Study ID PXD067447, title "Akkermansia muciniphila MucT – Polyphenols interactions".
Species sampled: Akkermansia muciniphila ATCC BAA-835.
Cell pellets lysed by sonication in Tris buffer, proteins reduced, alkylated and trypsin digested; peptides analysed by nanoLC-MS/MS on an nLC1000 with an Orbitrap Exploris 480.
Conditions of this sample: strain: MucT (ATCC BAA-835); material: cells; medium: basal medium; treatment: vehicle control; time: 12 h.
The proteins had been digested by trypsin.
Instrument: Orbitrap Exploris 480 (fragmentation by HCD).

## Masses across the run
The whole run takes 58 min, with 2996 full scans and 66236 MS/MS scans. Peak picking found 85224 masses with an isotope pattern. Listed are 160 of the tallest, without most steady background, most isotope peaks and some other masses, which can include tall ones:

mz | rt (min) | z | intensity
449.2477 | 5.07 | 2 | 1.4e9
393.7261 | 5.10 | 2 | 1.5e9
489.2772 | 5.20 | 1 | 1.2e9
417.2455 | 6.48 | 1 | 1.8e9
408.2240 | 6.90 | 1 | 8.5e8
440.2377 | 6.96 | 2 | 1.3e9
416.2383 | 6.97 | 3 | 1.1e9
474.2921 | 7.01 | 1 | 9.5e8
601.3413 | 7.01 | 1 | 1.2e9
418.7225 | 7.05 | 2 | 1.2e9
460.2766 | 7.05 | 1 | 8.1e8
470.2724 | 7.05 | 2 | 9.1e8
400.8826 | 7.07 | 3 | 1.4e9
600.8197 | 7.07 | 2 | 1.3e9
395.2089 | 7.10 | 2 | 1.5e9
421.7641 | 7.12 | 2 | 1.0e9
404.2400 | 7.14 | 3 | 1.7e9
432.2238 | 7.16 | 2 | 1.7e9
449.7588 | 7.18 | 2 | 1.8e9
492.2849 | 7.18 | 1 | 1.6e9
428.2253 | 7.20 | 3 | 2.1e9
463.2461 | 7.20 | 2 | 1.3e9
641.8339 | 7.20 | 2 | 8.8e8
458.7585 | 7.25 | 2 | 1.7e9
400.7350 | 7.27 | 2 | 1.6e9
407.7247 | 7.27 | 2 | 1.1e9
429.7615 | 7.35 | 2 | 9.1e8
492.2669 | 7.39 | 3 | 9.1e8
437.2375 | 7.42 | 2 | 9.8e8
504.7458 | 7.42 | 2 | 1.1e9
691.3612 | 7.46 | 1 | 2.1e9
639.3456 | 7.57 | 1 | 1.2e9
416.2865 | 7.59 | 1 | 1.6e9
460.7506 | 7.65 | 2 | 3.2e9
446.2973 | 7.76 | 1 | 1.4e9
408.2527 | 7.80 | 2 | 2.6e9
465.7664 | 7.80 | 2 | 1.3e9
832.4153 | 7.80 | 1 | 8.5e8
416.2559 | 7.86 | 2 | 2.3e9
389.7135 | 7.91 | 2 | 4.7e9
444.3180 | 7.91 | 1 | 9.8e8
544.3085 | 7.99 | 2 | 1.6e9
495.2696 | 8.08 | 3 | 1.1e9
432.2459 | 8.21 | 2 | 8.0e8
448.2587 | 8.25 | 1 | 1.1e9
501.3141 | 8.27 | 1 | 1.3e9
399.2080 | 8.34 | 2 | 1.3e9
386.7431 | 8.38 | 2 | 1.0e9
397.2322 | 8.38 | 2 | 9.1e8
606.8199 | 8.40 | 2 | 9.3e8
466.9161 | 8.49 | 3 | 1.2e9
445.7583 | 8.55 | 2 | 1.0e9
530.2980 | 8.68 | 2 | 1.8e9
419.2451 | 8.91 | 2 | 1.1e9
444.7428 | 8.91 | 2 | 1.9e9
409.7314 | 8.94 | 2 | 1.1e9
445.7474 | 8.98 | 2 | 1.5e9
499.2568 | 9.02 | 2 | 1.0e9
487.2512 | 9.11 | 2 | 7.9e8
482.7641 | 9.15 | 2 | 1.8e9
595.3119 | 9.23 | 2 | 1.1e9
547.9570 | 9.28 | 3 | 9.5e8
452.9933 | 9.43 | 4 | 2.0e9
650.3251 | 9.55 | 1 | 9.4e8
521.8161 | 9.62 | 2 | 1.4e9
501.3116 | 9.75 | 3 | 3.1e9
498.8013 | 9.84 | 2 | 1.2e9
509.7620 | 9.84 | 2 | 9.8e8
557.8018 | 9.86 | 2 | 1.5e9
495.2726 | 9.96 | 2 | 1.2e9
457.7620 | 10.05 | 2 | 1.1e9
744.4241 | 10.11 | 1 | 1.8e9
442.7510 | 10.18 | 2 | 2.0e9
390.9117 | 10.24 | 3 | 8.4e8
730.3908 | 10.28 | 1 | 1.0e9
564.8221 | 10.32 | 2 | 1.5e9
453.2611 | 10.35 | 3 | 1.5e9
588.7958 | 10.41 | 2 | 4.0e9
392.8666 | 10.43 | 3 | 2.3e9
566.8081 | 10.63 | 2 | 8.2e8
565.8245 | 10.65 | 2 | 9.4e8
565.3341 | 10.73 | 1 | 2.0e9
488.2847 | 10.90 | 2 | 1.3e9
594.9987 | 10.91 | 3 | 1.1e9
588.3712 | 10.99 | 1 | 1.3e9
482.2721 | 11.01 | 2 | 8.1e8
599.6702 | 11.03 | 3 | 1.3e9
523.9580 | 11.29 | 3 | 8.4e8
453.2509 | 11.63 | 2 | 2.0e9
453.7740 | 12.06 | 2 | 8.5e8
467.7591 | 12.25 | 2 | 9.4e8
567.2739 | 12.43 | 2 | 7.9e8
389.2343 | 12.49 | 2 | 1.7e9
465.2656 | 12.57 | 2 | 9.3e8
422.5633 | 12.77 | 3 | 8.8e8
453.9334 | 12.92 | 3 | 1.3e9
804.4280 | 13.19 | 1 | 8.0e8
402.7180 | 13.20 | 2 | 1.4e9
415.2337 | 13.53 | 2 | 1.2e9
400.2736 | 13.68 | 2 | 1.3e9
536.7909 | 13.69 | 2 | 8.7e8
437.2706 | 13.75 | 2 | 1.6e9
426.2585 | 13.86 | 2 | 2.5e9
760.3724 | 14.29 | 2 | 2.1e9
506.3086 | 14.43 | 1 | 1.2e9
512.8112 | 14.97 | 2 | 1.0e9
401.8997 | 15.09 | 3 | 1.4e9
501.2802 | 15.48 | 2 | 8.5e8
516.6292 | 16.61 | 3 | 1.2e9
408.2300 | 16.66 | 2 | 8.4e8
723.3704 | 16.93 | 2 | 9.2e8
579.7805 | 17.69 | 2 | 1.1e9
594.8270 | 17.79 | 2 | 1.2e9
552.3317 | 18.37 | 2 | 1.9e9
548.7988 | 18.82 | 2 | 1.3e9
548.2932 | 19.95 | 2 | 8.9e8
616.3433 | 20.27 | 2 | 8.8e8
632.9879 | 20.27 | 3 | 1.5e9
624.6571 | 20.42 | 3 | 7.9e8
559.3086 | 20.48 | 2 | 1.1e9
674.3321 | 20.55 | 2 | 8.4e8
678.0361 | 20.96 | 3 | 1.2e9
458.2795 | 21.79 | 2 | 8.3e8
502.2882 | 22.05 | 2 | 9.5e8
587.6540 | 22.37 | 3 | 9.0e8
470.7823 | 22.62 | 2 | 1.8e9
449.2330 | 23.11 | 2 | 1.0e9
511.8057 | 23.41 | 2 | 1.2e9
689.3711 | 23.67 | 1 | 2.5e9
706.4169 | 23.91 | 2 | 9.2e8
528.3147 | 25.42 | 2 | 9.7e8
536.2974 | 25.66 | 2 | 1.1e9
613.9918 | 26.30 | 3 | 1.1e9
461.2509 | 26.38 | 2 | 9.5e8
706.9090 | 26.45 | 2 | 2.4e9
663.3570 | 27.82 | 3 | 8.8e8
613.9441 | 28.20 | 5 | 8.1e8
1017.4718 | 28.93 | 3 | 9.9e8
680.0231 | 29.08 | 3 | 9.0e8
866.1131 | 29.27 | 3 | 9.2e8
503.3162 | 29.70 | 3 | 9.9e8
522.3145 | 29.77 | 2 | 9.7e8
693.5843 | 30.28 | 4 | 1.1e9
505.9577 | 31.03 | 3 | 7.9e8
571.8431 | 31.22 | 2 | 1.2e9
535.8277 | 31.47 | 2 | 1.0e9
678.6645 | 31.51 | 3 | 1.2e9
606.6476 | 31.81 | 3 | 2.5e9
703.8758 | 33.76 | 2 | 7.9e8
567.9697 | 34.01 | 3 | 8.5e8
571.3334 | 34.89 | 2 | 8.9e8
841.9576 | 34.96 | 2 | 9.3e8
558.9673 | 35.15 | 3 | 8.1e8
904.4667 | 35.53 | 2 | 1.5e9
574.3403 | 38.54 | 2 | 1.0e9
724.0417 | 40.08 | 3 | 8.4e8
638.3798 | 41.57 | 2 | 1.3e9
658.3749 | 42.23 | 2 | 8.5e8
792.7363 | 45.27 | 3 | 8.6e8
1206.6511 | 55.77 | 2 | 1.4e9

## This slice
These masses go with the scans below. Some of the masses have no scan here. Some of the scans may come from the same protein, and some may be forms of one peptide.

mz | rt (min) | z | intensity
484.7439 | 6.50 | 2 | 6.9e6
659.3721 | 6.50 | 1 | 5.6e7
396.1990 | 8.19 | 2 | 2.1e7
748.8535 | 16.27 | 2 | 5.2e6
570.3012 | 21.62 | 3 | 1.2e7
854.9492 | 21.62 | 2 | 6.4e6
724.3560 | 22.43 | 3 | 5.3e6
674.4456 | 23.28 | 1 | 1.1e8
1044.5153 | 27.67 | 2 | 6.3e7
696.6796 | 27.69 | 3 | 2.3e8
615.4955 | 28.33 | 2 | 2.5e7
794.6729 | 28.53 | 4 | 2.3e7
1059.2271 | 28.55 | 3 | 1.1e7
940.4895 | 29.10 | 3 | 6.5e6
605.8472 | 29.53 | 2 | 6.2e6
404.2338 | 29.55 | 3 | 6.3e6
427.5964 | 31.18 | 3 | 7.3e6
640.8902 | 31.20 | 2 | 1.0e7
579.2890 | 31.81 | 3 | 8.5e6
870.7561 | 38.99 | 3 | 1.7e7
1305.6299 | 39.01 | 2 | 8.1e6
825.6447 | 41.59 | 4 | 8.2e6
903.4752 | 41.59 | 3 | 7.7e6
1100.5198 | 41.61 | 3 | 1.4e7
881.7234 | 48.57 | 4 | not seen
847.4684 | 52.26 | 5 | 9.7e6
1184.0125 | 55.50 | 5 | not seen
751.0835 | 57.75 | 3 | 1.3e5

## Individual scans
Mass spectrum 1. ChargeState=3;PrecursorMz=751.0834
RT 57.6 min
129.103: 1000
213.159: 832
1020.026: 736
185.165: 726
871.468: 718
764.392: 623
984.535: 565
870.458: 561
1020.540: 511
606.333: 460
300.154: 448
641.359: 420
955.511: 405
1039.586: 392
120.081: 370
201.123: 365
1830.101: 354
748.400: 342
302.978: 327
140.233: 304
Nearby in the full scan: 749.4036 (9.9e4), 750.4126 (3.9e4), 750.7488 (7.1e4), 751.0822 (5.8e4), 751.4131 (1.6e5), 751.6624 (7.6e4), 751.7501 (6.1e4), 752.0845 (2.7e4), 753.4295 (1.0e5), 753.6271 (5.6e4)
Peptide matches: unidentified

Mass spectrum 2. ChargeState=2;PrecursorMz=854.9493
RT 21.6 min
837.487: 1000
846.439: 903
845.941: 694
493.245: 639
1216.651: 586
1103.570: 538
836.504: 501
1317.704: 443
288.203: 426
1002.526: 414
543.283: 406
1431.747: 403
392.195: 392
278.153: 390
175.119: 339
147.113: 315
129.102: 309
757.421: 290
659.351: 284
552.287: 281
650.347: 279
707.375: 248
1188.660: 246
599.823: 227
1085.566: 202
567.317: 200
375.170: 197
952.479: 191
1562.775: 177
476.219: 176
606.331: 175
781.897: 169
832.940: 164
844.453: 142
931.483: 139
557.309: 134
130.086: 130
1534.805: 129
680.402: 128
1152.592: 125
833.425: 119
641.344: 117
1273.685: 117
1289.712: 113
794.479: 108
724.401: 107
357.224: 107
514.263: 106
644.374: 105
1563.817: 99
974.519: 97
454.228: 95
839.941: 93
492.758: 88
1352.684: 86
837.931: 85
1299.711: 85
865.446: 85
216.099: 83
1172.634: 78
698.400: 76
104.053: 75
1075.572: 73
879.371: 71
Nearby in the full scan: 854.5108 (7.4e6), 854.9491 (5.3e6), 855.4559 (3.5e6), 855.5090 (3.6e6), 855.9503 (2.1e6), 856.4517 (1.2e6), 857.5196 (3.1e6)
Peptide matches:
1. SLRAETVSSATLTNMK (high, 99%)
Peaks accounted for:
- 846.439: parent-NH3²⁺
- 845.941: parent-H2O²⁺
- 493.245: y4
- 1216.651: b12
- 1103.570: b11
- 1317.704: b13
- 1002.526: b10
- 543.283: b11-H2O²⁺
- 1431.747: b14
- 392.195: y3
- 278.153: y2
- 147.113: y1
- 129.102: y1-H2O
- 757.421: b7
- 659.351: b13²⁺
- 552.287: b11²⁺
- 650.347: b13-H2O²⁺
- 707.375: y6
- 1188.660: a12
- 599.823: b12-H2O²⁺
- 1085.566: b11-H2O
- 375.170: y3-NH3
- 952.479: y9
- 1562.775: b15
- 476.219: y4-NH3
- 606.331: y5
- 781.897: b15²⁺
- 844.453: b8
- 931.483: b9
- 557.309: b5
- 130.086: y1-NH3
- 1152.592: y11
- 1289.712: a13
- 357.224: b3
- 492.758: b10-H2O²⁺
- 1352.684: y13
- 865.446: y8
- 216.099: internal-TN
- 104.053: imm M
- 1075.572: a11

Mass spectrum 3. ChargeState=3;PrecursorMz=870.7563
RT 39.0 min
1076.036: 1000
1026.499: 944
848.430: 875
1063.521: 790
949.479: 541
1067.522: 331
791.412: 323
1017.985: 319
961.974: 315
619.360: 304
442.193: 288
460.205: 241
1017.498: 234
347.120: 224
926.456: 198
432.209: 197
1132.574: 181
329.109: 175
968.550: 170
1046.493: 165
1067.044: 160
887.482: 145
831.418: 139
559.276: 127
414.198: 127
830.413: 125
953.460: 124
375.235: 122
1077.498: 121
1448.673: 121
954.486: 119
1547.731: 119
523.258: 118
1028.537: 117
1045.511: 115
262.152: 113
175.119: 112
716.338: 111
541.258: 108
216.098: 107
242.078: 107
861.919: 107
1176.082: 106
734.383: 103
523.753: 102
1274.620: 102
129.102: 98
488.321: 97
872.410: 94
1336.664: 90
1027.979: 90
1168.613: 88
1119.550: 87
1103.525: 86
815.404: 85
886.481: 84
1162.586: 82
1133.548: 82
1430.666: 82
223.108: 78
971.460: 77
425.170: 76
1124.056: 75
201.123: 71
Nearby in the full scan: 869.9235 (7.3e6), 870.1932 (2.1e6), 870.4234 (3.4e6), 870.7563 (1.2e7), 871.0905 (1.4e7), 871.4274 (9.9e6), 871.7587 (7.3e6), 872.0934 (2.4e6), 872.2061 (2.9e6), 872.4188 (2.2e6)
Peptide matches:
1. GSDSLVEALRMDSSVNTGGDMLLSR (high, 99%)
Peaks accounted for:
- 1076.036: y20²⁺
- 1026.499: y19²⁺
- 848.430: y8
- 1063.521: y10
- 949.479: y9
- 1067.522: y20-NH3²⁺
- 791.412: y7
- 1017.985: y19-NH3²⁺
- 961.974: y18²⁺
- 619.360: y5
- 442.193: b5-H2O
- 460.205: b5
- 1017.498: y19-H2O²⁺
- 347.120: b4
- 926.456: y17²⁺
- 432.209: a5
- 1132.574: y21²⁺
- 329.109: b4-H2O
- 1046.493: y10-NH3
- 559.276: b6
- 830.413: y8-H2O
- 953.460: y18-NH3²⁺
- 375.235: y3
- 1448.673: b14
- 1547.731: b15
- 523.258: y10-H2O²⁺
- 1028.537: b10
- 1045.511: y10-H2O
- 262.152: y2
- 175.119: y1
- 541.258: b6-H2O
- 216.098: internal-NT
- 242.078: b3-H2O
- 1176.082: y22²⁺
- 734.383: y6
- 523.753: y10-NH3²⁺
- 1274.620: b12
- 488.321: y4
- 1336.664: y13
- 1162.586: y11
- 1430.666: b14-H2O
- 1124.056: y21-NH3²⁺
- 201.123: internal-SL

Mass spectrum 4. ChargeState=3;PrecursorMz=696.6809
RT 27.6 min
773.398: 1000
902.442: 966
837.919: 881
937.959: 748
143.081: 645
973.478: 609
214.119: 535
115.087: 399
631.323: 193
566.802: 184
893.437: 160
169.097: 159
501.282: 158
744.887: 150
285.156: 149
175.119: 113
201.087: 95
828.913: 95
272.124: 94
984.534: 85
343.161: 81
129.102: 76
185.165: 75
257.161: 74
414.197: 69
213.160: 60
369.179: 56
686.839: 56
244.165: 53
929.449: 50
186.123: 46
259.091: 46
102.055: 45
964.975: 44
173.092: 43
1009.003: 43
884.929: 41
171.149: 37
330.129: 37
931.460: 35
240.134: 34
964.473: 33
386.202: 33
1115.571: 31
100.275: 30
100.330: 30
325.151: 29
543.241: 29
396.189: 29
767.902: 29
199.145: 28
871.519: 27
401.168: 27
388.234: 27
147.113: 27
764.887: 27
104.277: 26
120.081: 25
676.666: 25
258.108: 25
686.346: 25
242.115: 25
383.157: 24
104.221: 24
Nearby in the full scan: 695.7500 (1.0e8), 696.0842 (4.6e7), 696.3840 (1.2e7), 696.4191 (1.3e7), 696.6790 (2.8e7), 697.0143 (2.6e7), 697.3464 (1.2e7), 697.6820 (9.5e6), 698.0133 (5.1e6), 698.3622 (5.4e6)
Peptide matches:
1. AAAAEEGVQEMPERVMTIR (high, 99%)
Peaks accounted for:
- 773.398: y13²⁺
- 902.442: y15²⁺
- 837.919: y14²⁺
- 937.959: y16²⁺
- 143.081: b2
- 973.478: y17²⁺
- 214.119: b3
- 115.087: a2
- 631.323: y10²⁺
- 566.802: y9²⁺
- 893.437: y15-H2O²⁺
- 501.282: y8²⁺
- 744.887: y12²⁺
- 285.156: b4
- 175.119: y1
- 201.087: internal-AE
- 828.913: y14-H2O²⁺
- 272.124: internal-AAE
- 984.534: y8-NH3
- 343.161: internal-AAAE
- 257.161: a4
- 414.197: b5
- 686.839: y11-NH3²⁺
- 929.449: y16-NH3²⁺
- 186.123: a3
- 259.091: internal-EE
- 102.055: imm E
- 964.975: y17-H2O²⁺ M+1
- 173.092: internal-AE-CO
- 1009.003: y18²⁺
- 330.129: internal-AEE
- 964.473: y17-H2O²⁺
- 386.202: a5
- 1115.571: y9-NH3
- 543.241: b6
- 396.189: b5-H2O
- 401.168: internal-AAEE
- 388.234: y6²⁺
- 764.887: y13-NH3²⁺
- 258.108: internal-QE
- 686.346: y11-H2O²⁺

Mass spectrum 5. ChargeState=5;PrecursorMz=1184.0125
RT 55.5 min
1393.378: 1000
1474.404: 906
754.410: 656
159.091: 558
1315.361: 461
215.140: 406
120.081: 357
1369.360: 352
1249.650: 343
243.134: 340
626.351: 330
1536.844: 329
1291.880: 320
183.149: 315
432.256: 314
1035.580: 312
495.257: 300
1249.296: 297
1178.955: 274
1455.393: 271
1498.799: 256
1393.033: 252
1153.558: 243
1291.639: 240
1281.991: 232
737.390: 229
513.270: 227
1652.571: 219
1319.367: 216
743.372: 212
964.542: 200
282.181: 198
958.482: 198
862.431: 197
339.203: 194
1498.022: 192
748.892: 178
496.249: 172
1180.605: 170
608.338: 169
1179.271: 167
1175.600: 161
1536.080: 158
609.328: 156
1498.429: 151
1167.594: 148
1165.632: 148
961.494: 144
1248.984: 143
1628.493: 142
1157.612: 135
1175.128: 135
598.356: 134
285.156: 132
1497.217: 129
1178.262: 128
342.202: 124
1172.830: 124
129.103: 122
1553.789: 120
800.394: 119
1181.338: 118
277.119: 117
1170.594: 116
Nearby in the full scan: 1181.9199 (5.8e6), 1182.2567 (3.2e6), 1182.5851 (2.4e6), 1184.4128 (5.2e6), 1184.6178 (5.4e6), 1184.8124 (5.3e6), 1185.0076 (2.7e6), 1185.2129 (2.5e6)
Peptide matches: none found

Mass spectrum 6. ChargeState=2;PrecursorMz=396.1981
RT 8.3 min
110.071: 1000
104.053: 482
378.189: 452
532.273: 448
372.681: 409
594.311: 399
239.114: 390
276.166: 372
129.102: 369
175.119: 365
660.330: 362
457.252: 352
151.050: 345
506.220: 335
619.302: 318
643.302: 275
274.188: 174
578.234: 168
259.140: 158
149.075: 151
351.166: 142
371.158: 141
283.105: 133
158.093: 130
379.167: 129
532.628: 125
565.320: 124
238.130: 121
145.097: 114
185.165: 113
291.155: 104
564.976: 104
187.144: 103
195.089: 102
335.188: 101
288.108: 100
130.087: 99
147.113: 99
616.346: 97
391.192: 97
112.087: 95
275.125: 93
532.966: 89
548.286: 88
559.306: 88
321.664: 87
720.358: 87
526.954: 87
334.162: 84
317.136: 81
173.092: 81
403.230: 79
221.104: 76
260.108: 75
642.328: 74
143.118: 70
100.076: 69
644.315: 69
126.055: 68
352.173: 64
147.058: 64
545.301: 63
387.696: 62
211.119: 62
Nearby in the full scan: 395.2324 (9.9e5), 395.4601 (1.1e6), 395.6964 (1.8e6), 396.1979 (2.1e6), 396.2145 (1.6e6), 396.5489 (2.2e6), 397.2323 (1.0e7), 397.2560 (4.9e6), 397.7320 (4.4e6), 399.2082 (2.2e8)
Peptide matches:
1. ATIDDTR (high, 99%)
Peaks accounted for:
- 276.166: y2
- 175.119: y1
- 506.220: y4
- 619.302: y5
- 259.140: y2-NH3
- 158.093: y1-NH3
- 145.097: a2
- 391.192: y3
- 112.087: imm R-NH3
- 720.358: y6
- 173.092: b2

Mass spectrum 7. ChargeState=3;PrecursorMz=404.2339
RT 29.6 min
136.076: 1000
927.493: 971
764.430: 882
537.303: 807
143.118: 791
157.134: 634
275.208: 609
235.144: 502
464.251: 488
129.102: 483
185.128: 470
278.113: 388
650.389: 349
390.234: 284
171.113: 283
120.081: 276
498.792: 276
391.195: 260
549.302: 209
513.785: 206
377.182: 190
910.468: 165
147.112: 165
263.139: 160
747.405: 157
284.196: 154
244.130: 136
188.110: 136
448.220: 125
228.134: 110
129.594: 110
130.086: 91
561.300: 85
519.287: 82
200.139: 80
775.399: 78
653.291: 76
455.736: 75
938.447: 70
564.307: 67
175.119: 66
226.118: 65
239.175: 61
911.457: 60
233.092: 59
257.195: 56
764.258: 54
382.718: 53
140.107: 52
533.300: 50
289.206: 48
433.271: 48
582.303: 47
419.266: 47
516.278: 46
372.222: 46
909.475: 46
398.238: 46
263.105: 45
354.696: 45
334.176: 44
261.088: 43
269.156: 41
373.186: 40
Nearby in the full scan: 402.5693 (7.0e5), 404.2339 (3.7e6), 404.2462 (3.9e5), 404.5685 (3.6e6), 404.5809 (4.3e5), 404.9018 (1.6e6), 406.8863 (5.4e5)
Peptide matches:
1. LAVYNIFDKK (high, 99%)
Peaks accounted for:
- 136.076: imm Y
- 927.493: y7
- 764.430: y6
- 537.303: y4
- 143.118: internal-AV-CO
- 157.134: a2
- 275.208: y2
- 235.144: internal-VY-CO
- 464.251: y7²⁺
- 129.102: y1-H2O
- 185.128: b2
- 278.113: internal-YN
- 650.389: y5
- 390.234: y3
- 171.113: internal-AV
- 120.081: imm F
- 391.195: internal-YNI
- 549.302: y9²⁺
- 513.785: y8²⁺
- 377.182: internal-VYN
- 910.468: y7-NH3
- 147.112: y1
- 263.139: internal-VY
- 747.405: y6-NH3
- 284.196: b3
- 244.130: internal-DK
- 448.220: internal-AVYN
- 228.134: internal-NI
- 129.594: y2-NH3²⁺
- 130.086: y1-NH3
- 561.300: b5
- 519.287: y4-H2O
- 200.139: internal-NI-CO
- 455.736: y7-NH3²⁺
- 257.195: y2-H2O
- 382.718: y6²⁺
- 372.222: y3-H2O
- 909.475: y7-H2O
- 334.176: internal-AVY
- 269.156: y4²⁺

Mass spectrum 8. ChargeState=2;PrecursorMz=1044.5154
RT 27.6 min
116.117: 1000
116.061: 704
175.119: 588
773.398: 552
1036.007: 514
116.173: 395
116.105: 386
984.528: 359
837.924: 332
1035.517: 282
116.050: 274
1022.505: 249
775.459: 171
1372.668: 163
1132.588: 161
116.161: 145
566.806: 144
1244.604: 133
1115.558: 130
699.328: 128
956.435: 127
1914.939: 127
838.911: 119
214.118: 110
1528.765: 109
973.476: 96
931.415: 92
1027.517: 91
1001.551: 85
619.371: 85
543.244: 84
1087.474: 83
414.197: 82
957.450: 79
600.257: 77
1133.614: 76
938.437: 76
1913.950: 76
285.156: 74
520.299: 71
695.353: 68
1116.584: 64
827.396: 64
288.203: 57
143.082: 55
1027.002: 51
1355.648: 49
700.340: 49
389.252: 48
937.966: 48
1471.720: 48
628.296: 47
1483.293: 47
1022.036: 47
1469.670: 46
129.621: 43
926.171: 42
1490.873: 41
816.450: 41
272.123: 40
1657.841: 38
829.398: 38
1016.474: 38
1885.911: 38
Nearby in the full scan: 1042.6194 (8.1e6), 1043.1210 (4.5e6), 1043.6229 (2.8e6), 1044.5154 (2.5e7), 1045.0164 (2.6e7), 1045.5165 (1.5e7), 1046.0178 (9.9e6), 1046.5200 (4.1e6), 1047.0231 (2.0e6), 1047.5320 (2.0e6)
The same neutral mass as scan 4, at another charge and at about the same time. Shared peaks include scan 4's b5, b6, y1, y9²⁺, y13²⁺, y14²⁺, y16²⁺ and y17²⁺.
Peptide matches:
1. AAAAEEGVQEMPERVMTIR (high, 99%)
Peaks accounted for:
- 175.119: y1
- 773.398: y13²⁺
- 1036.007: parent-NH3²⁺
- 984.528: y8-NH3
- 837.924: y14²⁺
- 1035.517: parent-H2O²⁺
- 775.459: y6
- 1372.668: y11-NH3
- 1132.588: y9
- 566.806: y9²⁺
- 1244.604: y10-NH3
- 1115.558: y9-NH3
- 699.328: b8
- 956.435: b10
- 214.118: b3
- 1528.765: y13-NH3
- 973.476: y17²⁺
- 1001.551: y8
- 619.371: y5
- 543.244: b6
- 1087.474: b11
- 414.197: b5
- 957.450: b18²⁺
- 600.257: b7
- 938.437: b10-H2O
- 285.156: b4
- 520.299: y4
- 695.353: y11²⁺
- 827.396: b9
- 288.203: y2
- 143.082: b2
- 389.252: y3
- 937.966: y16²⁺
- 1471.720: y12-NH3
- 1469.670: b14
- 272.123: internal-AAE
- 829.398: y14-NH3²⁺

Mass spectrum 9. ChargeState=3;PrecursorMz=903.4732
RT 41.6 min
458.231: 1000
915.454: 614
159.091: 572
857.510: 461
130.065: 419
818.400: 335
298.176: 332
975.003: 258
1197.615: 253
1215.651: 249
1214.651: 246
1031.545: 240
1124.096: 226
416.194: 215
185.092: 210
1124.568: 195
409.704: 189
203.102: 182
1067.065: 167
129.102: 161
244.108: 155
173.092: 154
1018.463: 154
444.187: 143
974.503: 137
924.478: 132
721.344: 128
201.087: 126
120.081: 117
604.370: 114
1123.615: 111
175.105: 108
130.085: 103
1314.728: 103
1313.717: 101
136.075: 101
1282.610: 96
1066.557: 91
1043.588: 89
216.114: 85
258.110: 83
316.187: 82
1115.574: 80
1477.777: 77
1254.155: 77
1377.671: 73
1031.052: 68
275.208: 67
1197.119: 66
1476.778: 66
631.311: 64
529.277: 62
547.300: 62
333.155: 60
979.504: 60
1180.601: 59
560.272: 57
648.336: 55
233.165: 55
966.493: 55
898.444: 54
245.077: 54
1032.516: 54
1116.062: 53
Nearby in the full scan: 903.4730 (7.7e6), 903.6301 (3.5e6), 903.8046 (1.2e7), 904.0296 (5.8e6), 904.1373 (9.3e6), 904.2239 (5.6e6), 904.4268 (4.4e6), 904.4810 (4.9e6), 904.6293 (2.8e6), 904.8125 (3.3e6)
Peptide matches:
1. TTLFNALTGANQYVGNWPGVTVEKK (high, 99%)
Peaks accounted for:
- 915.454: y17-NH3²⁺
- 159.091: imm W
- 857.510: y8
- 298.176: b3-H2O
- 975.003: y18²⁺ M+1
- 1197.615: y11-NH3
- 1215.651: y11 M+1
- 1214.651: y11
- 185.092: b2-H2O
- 203.102: b2
- 1067.065: y20²⁺ M+1
- 129.102: y1-H2O
- 974.503: y18²⁺
- 120.081: imm F
- 604.370: y5
- 175.105: a2
- 130.085: y1-NH3
- 1314.728: y12 M+1
- 1313.717: y12
- 136.075: imm Y
- 1066.557: y20²⁺
- 1043.588: y9
- 316.187: b3
- 1477.777: y13 M+1
- 1377.671: b13-H2O
- 1031.052: y19²⁺
- 275.208: y2
- 1197.119: y22²⁺
- 1476.778: y13
- 631.311: b6-NH3
- 333.155: internal-FNA
- 560.272: b5-NH3
- 648.336: b6

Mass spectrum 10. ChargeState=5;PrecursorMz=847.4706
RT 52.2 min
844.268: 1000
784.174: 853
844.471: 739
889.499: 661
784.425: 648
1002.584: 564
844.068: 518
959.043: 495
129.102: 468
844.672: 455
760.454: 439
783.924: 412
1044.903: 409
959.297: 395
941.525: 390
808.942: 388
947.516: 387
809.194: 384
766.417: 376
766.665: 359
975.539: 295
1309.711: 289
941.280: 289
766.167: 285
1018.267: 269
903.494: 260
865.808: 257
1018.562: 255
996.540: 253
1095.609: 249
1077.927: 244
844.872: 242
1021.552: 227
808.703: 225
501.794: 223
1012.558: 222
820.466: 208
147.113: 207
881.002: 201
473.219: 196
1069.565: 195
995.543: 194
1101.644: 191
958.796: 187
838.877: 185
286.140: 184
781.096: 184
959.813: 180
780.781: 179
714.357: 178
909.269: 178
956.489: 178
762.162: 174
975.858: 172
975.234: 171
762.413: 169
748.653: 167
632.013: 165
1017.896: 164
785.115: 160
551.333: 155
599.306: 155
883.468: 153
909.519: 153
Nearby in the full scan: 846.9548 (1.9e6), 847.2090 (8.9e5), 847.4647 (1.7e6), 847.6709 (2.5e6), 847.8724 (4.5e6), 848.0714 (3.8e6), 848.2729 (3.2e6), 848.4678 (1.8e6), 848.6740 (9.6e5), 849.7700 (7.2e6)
Peptide matches: no reliable match

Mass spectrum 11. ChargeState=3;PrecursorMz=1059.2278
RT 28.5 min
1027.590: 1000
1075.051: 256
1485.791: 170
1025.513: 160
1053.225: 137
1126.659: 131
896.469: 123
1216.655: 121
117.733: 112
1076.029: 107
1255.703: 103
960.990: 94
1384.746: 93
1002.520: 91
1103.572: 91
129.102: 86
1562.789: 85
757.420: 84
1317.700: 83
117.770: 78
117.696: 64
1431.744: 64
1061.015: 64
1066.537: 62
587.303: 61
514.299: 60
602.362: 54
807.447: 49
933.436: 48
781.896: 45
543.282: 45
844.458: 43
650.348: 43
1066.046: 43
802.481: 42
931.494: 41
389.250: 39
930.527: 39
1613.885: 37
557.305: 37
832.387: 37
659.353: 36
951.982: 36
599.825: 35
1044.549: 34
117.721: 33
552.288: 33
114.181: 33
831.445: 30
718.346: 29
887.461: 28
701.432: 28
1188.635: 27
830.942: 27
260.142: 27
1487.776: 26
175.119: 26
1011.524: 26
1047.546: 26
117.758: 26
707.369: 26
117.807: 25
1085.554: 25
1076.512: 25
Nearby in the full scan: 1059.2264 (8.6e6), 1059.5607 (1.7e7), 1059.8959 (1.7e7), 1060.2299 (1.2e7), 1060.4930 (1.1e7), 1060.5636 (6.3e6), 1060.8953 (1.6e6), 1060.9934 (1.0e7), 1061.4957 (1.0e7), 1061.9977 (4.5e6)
Against scan 2, this peptide measures about 1466.78 Da heavier. Recurring here: scan 2's b11, b11²⁺, b12, b13, b13²⁺, b14, b15 and b15²⁺. Shifted by that mass: scan 2's y1 to 1613.885 (y14 here).
Peptide matches:
1. SLRAETVSSATLTNMKTEEVPQTVNVITR (high, 99%)
Peaks accounted for:
- 1027.590: y9
- 1075.051: b20²⁺
- 1485.791: y13
- 1025.513: b19²⁺
- 1053.225: parent-H2O³⁺
- 1126.659: y10
- 896.469: b17²⁺
- 1216.655: b12
- 1255.703: y11
- 960.990: b18²⁺
- 1384.746: y12
- 1002.520: b10
- 1103.572: b11
- 1562.789: b15
- 757.420: b7
- 1317.700: b13
- 1431.744: b14
- 1066.537: b20-NH3²⁺
- 514.299: y9²⁺
- 602.362: y5
- 807.447: y14²⁺
- 781.896: b15²⁺
- 543.282: b11-H2O²⁺
- 844.458: b8
- 650.348: b13-H2O²⁺
- 1066.046: b20-H2O²⁺
- 802.481: y7
- 931.494: b9
- 389.250: y3
- 1613.885: y14
- 557.305: b5
- 659.353: b13²⁺
- 951.982: b18-H2O²⁺
- 599.825: b12-H2O²⁺
- 552.288: b11²⁺
- 887.461: b17-H2O²⁺
- 701.432: y6
- 260.142: internal-MK
- 175.119: y1
- 707.369: b14-H2O²⁺
- 1085.554: b11-H2O

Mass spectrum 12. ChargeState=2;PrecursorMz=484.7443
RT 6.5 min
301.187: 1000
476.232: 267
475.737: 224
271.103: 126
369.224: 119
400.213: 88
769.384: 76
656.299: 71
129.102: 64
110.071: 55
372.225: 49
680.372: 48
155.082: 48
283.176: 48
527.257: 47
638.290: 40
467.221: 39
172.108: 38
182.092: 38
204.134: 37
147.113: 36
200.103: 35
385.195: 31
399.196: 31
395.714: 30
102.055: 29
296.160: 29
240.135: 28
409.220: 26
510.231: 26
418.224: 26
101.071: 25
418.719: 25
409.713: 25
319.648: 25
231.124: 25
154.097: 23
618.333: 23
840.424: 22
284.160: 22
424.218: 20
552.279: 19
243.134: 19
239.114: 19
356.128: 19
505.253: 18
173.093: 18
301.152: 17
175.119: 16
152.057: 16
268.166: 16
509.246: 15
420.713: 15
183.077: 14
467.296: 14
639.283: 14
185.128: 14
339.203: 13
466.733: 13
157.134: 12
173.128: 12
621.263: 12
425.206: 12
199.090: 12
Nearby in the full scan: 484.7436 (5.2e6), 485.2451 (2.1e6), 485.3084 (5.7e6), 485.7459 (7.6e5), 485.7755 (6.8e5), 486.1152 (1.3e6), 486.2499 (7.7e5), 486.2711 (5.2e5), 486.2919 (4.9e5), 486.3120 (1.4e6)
Peptide matches:
1. QALEQKHD (high, 99%)
Peaks accounted for:
- 476.232: parent-NH3²⁺
- 475.737: parent-H2O²⁺
- 271.103: y2
- 769.384: y6
- 656.299: y5
- 110.071: imm H
- 680.372: b6-H2O
- 527.257: y4
- 638.290: y5-H2O
- 172.108: a2
- 182.092: b2-H2O
- 200.103: b2
- 385.195: y6²⁺
- 399.196: y3
- 102.055: imm E
- 296.160: b3-NH3
- 409.220: b7-H2O²⁺
- 510.231: y4-NH3
- 418.224: b7²⁺
- 101.071: a1
- 409.713: b7-NH3²⁺
- 319.648: y5-H2O²⁺
- 840.424: y7
- 424.218: b4-H2O
- 552.279: b5-H2O
- 243.134: internal-LE
- 509.246: y4-H2O
- 420.713: y7²⁺
- 183.077: b2-NH3
- 185.128: internal-AL
- 157.134: internal-AL-CO
- 425.206: b4-NH3

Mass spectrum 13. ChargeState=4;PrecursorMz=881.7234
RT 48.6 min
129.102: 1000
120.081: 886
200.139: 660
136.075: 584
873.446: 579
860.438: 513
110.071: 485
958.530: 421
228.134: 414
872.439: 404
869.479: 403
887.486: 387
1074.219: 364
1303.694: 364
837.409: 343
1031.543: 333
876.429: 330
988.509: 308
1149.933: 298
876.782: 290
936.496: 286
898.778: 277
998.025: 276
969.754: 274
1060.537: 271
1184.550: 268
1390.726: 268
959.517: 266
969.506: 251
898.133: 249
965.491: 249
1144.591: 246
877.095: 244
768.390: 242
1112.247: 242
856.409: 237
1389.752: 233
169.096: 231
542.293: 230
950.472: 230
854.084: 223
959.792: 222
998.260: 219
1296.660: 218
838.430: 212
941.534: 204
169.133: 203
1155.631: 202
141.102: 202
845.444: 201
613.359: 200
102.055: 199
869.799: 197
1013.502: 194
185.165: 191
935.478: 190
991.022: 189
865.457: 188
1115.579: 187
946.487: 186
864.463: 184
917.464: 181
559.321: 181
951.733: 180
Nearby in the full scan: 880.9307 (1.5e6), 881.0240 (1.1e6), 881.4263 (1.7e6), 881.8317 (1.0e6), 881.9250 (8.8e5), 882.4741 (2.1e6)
Peptide matches: no reliable match

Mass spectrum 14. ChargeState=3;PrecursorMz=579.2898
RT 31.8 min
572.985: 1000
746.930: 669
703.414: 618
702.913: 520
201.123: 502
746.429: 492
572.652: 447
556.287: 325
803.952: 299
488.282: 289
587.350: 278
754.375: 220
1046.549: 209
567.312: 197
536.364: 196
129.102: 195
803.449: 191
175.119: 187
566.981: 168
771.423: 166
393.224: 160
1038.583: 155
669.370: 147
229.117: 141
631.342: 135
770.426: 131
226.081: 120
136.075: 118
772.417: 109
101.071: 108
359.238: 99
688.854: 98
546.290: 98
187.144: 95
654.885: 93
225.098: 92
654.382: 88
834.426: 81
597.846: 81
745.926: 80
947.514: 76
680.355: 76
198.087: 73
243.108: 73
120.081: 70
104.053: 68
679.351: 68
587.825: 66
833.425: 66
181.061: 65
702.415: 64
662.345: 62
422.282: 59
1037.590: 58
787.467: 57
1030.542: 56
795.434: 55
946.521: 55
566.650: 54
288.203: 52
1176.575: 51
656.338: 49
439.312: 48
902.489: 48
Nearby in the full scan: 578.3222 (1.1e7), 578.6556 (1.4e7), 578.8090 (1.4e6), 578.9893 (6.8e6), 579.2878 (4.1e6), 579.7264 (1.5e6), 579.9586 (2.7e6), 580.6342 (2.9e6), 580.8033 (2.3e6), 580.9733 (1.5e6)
Peptide matches:
1. DLMDSKGSDSLVEALR (high, 99%)
Peaks accounted for:
- 201.123: a2
- 488.282: y4
- 587.350: y5
- 754.375: y14²⁺
- 1046.549: y10
- 175.119: y1
- 229.117: b2
- 631.342: y12²⁺
- 359.238: y3
- 688.854: y13²⁺
- 104.053: imm M
- 587.825: y11²⁺
- 787.467: y7
- 288.203: y2
- 902.489: y8

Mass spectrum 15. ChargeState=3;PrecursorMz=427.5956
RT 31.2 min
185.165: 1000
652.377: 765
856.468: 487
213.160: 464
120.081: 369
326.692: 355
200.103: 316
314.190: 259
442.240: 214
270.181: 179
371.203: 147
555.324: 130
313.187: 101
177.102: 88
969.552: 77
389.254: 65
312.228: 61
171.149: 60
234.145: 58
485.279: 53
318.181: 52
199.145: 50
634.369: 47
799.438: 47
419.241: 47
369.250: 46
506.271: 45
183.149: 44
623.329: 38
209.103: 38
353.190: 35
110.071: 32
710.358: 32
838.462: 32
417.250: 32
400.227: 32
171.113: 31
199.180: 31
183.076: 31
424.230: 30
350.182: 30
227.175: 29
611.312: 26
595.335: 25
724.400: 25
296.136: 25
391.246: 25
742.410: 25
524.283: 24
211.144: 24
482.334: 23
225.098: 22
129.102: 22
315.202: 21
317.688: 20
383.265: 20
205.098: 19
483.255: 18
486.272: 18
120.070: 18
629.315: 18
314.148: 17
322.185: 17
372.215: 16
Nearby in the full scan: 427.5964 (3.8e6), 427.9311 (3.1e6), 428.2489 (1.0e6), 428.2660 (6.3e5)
Peptide matches:
1. LVVIGFPIAHSK (high, 99%)
Peaks accounted for:
- 185.165: a2
- 652.377: y6
- 856.468: y8
- 213.160: b2
- 120.081: imm F
- 326.692: y6²⁺
- 442.240: y4
- 270.181: internal-VIG
- 371.203: y3
- 555.324: y5
- 177.102: y3-H2O²⁺
- 969.552: y9
- 312.228: b3
- 171.149: internal-VV-CO
- 234.145: y2
- 485.279: y9²⁺
- 318.181: y6-NH3²⁺
- 199.145: internal-VV
- 634.369: y6-H2O
- 799.438: y7
- 419.241: internal-PIAH
- 369.250: internal-VVIG
- 506.271: internal-PIAHS
- 183.149: internal-PI-CO
- 209.103: internal-AH
- 353.190: y3-H2O
- 110.071: imm H
- 838.462: y8-H2O
- 417.250: internal-VIGF
- 400.227: y7²⁺
- 171.113: internal-IG
- 424.230: y4-H2O
- 296.136: internal-AHS
- 211.144: internal-PI
- 482.334: b5
- 225.098: internal-HS
- 129.102: y1-H2O
- 317.688: y6-H2O²⁺
- 205.098: internal-GF
- 322.185: internal-IAH

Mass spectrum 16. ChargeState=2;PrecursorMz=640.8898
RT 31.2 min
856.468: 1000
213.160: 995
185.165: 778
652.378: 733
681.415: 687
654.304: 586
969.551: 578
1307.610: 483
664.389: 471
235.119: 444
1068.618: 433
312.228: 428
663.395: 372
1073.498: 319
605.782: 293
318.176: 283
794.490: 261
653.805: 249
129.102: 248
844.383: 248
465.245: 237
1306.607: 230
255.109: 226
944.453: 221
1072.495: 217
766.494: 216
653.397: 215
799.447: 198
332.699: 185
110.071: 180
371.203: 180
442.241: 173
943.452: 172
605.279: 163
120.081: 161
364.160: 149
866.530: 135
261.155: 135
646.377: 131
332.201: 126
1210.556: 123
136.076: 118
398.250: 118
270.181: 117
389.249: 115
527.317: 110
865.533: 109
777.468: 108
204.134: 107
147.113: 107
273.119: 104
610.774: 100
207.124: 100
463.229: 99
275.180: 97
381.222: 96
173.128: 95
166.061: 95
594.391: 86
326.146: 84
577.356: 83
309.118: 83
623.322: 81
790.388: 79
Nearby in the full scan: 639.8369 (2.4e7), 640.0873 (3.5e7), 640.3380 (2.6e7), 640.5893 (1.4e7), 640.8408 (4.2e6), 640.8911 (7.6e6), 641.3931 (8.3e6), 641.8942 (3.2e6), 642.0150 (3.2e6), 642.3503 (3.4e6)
The same neutral mass as scan 15, at another charge and at about the same time. Recurring here: that scan's b2, b3, y3, y4, y6, y7, y8 and y9.
Peptide matches:
1. LVVIGFPIAHSK (high, 99%)
Peaks accounted for:
- 856.468: y8
- 213.160: b2
- 185.165: a2
- 652.378: y6
- 969.551: y9
- 1068.618: y10
- 312.228: b3
- 318.176: y6-NH3²⁺
- 129.102: y1-H2O
- 799.447: y7
- 110.071: imm H
- 371.203: y3
- 442.241: y4
- 120.081: imm F
- 270.181: internal-VIG
- 147.113: y1
Probable second peptide in the scan: QLRPVSIANGTIPHEVYSEFGGGK, charge 4, m/z 639.84; its peaks: y2 204.134, y3 261.155, b3 398.250, y5 465.245, b7 794.490, y8 844.383, y9 943.452, y10 1072.495, y12 1306.607

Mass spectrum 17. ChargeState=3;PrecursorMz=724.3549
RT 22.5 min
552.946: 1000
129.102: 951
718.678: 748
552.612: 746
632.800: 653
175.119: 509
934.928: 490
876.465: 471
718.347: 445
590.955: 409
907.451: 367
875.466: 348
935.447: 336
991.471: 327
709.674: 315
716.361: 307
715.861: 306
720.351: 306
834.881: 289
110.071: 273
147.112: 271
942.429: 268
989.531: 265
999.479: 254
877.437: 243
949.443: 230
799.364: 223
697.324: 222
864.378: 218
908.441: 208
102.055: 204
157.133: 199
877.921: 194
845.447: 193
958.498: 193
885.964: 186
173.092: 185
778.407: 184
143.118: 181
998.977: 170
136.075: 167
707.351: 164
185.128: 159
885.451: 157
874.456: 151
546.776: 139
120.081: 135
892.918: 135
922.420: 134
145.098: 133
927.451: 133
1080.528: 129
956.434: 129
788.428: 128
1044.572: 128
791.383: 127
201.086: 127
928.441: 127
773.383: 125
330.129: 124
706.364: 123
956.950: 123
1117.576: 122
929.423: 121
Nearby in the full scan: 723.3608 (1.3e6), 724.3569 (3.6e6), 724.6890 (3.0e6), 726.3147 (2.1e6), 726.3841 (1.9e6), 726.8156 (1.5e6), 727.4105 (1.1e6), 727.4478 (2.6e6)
Peptide matches:
1. ATIDDTRYRGDETNGFALR (fairly high, 90%)
Peaks accounted for:
- 718.678: parent-NH3³⁺
- 632.800: b11²⁺
- 175.119: y1
- 934.928: y16-NH3²⁺
- 718.347: parent-H2O³⁺
- 907.451: y8
- 991.471: y17-NH3²⁺
- 942.429: b17²⁺
- 999.479: b18²⁺ M+1
- 697.324: b12²⁺
- 102.055: imm E
- 173.092: b2
- 778.407: y7
- 998.977: b18²⁺
- 136.075: imm Y
- 546.776: b9²⁺
- 120.081: imm F
- 145.098: a2
- 773.383: b7

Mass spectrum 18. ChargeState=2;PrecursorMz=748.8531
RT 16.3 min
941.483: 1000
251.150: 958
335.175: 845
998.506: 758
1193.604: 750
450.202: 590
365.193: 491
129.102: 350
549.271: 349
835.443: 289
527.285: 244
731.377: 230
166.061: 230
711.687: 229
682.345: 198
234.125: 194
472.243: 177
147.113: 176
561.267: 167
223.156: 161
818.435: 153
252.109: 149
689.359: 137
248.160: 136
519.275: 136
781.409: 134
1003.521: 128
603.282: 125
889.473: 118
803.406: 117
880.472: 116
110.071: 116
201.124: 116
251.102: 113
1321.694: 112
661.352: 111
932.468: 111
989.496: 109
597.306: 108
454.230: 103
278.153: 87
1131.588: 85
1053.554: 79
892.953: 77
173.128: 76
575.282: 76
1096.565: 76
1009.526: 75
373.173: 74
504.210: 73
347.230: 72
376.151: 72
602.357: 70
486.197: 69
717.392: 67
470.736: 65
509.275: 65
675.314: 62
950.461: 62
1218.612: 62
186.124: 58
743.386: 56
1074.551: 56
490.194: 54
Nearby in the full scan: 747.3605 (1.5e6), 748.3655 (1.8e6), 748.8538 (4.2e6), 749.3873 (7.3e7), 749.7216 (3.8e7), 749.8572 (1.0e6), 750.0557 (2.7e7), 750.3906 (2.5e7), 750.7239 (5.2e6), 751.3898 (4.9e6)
Peptide matches:
1. DYSGANATDTVVQR (fairly high, 90%)
Peaks accounted for:
- 682.345: y13-H2O²⁺
- 818.435: y7
- 1003.521: y9
- 889.473: y8
- 251.102: a2
- 1131.588: y11
- 602.357: y5
- 717.392: y6
- 1218.612: y12
- 1074.551: y10
Probable second peptide in the scan: LHNPDYGKKPSEVVYGDVTK, charge 3, m/z 749.39; its peaks: y1 147.113, y2 248.160, b2 251.150, y3 347.230, b3 365.193, y5 519.275, y7 781.409, y9 1009.526, b9 1053.554, y11 1193.604, y12 1321.694

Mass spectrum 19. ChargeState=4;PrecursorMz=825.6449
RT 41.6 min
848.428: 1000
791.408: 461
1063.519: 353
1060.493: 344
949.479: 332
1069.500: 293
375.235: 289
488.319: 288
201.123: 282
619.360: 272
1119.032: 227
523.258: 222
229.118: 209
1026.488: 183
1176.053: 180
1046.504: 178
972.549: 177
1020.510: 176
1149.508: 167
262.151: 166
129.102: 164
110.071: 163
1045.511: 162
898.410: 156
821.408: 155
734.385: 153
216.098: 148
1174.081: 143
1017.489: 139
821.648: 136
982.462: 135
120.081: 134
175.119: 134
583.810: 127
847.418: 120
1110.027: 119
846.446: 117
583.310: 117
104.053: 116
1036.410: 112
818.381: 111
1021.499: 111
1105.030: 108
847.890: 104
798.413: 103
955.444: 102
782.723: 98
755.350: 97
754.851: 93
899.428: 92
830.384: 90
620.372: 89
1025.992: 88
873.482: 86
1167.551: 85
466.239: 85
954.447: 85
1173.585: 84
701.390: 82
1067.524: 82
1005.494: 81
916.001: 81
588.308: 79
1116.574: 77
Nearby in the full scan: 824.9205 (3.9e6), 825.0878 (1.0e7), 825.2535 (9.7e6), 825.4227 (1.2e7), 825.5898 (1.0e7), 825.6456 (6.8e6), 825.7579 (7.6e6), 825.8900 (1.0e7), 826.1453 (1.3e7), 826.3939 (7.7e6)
Compared with scan 3, this peptide measures about 689.30 Da heavier. Recurring here: that scan's y4, y5, y6, y7, y8, y9, y10 and y19²⁺. Shifted by that mass: that scan's b5 to 1149.508 (b11 here).
Peptide matches:
1. DLMDSKGSDSLVEALRMDSSVNTGGDMLLSR (high, 99%)
Peaks accounted for:
- 848.428: y8
- 791.408: y7
- 1063.519: y10
- 1060.493: b20-H2O²⁺
- 949.479: y9
- 1069.500: b20²⁺
- 375.235: y3
- 488.319: y4
- 201.123: a2
- 619.360: y5
- 1119.032: b21²⁺
- 523.258: y10-H2O²⁺
- 229.118: b2
- 1026.488: y19²⁺
- 1176.053: b22²⁺
- 1046.504: y10-NH3
- 1149.508: b11
- 262.151: y2
- 1045.511: y10-H2O
- 734.385: y6
- 216.098: internal-NT
- 1017.489: y19-H2O²⁺
- 982.462: b18²⁺
- 175.119: y1
- 1110.027: b21-H2O²⁺
- 104.053: imm M
- 466.239: y9-H2O²⁺
- 1067.524: y20-NH3²⁺

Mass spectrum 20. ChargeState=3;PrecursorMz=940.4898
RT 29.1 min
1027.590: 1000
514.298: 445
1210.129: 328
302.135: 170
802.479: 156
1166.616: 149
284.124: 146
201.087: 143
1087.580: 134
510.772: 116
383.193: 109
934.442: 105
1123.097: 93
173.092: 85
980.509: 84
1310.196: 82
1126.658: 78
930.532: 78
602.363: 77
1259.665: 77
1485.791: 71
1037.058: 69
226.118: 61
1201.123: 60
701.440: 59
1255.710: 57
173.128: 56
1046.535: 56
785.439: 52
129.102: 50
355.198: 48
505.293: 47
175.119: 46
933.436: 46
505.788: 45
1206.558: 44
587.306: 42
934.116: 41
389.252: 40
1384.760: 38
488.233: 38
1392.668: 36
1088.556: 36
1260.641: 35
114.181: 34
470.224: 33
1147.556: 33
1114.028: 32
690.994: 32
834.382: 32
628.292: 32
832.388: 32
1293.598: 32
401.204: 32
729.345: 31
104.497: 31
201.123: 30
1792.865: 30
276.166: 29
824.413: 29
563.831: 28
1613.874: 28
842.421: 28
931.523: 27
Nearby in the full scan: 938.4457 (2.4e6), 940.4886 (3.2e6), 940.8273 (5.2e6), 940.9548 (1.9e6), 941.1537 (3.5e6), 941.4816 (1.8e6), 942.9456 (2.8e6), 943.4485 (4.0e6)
Compared with scan 11, the neutral mass is about 356.21 Da lighter. Recurring here: scan 11's y7, y9, y9²⁺, y10, y11, y12, y13 and y14. Moved by the same mass: that scan's b5 to 201.087 (b2 here), b7 to 401.204 (b4 here), b8 to 488.233 (b5 here), b15 to 1206.558 (b12 here).
Peptide matches:
1. AETVSSATLTNMKTEEVPQTVNVITR (high, 99%)
Peaks accounted for:
- 1027.590: y9
- 514.298: y9²⁺
- 1210.129: y22²⁺
- 302.135: b3
- 802.479: y7
- 1166.616: y21²⁺
- 284.124: b3-H2O
- 201.087: b2
- 1087.580: y19²⁺
- 383.193: b4-H2O
- 1123.097: y20²⁺
- 173.092: a2
- 980.509: y17²⁺
- 1310.196: y24²⁺
- 1126.658: y10
- 930.532: y8
- 602.363: y5
- 1259.665: y23²⁺
- 1485.791: y13
- 1037.058: y18²⁺
- 226.118: internal-PQ
- 1201.123: y22-H2O²⁺
- 701.440: y6
- 1255.710: y11
- 173.128: internal-TV-CO
- 505.293: y9-H2O²⁺
- 175.119: y1
- 505.788: y9-NH3²⁺
- 1206.558: b12
- 389.252: y3
- 1384.760: y12
- 488.233: b5
- 470.224: b5-H2O
- 628.292: b7-H2O
- 401.204: b4
- 729.345: b8-H2O
- 201.123: internal-TV
- 1792.865: b17
- 276.166: y2
- 563.831: y10²⁺
- 1613.874: y14
- 842.421: b9-H2O

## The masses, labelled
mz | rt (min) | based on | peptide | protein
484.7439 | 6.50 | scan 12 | QALEQKHD | aroE
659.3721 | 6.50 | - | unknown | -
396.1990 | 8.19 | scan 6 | ATIDDTR | TonB-dependent receptor (B2UMW9)
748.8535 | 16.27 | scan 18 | DYSGANATDTVVQR | TonB-dependent receptor (B2UMW9)
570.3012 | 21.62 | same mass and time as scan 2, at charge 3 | SLRAETVSSATLTNMK | TonB-dependent receptor (B2UMW9)
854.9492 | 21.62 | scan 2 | SLRAETVSSATLTNMK | TonB-dependent receptor (B2UMW9)
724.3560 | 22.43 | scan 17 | ATIDDTRYRGDETNGFALR | TonB-dependent receptor (B2UMW9)
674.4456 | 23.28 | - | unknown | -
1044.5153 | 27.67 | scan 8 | AAAAEEGVQEMPERVMTIR | TonB-dependent receptor (B2UMW9)
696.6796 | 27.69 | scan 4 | AAAAEEGVQEMPERVMTIR | TonB-dependent receptor (B2UMW9)
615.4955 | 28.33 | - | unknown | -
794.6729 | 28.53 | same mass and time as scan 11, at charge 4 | SLRAETVSSATLTNMKTEEVPQTVNVITR | TonB-dependent receptor (B2UMW9)
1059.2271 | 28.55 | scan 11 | SLRAETVSSATLTNMKTEEVPQTVNVITR | TonB-dependent receptor (B2UMW9)
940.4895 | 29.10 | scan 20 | AETVSSATLTNMKTEEVPQTVNVITR | TonB-dependent receptor (B2UMW9)
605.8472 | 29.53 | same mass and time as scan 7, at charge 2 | LAVYNIFDKK | TonB-dependent receptor (B2UMW9)
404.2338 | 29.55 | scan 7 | LAVYNIFDKK | TonB-dependent receptor (B2UMW9)
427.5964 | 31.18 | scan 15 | LVVIGFPIAHSK | aroE
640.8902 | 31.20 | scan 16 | LVVIGFPIAHSK | aroE
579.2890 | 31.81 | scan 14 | DLMDSKGSDSLVEALR | TonB-dependent receptor (B2UMW9)
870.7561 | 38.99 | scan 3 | GSDSLVEALRMDSSVNTGGDMLLSR | TonB-dependent receptor (B2UMW9)
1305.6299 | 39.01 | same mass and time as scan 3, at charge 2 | GSDSLVEALRMDSSVNTGGDMLLSR | TonB-dependent receptor (B2UMW9)
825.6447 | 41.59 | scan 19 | DLMDSKGSDSLVEALRMDSSVNTGGDMLLSR | TonB-dependent receptor (B2UMW9)
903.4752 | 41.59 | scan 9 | TTLFNALTGANQYVGNWPGVTVEKK | Ferrous iron transport protein B (B2UR29)
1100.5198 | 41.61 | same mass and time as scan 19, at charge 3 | DLMDSKGSDSLVEALRMDSSVNTGGDMLLSR | TonB-dependent receptor (B2UMW9)
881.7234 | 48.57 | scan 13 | unknown | -
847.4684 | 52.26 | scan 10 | unknown | -
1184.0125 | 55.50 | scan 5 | unknown | -
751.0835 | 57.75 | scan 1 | unknown | -

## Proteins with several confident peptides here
- Scans 2, 3, 4, 6, 7, 8, 11, 14, 17, 18, 19 and 20: 11 peptides of TonB-dependent receptor (Amuc_0336, B2UMW9). These scans cover residues 40-58, 61-120, 215-233, 450-463 and 704-713 of its 740 residues.
- Scans 12, 15 and 16: 2 peptides of Shikimate dehydrogenase (NADP(+)) (aroE, B2UNR8). These scans cover residues 27-38 and 303-310 of its 310 residues.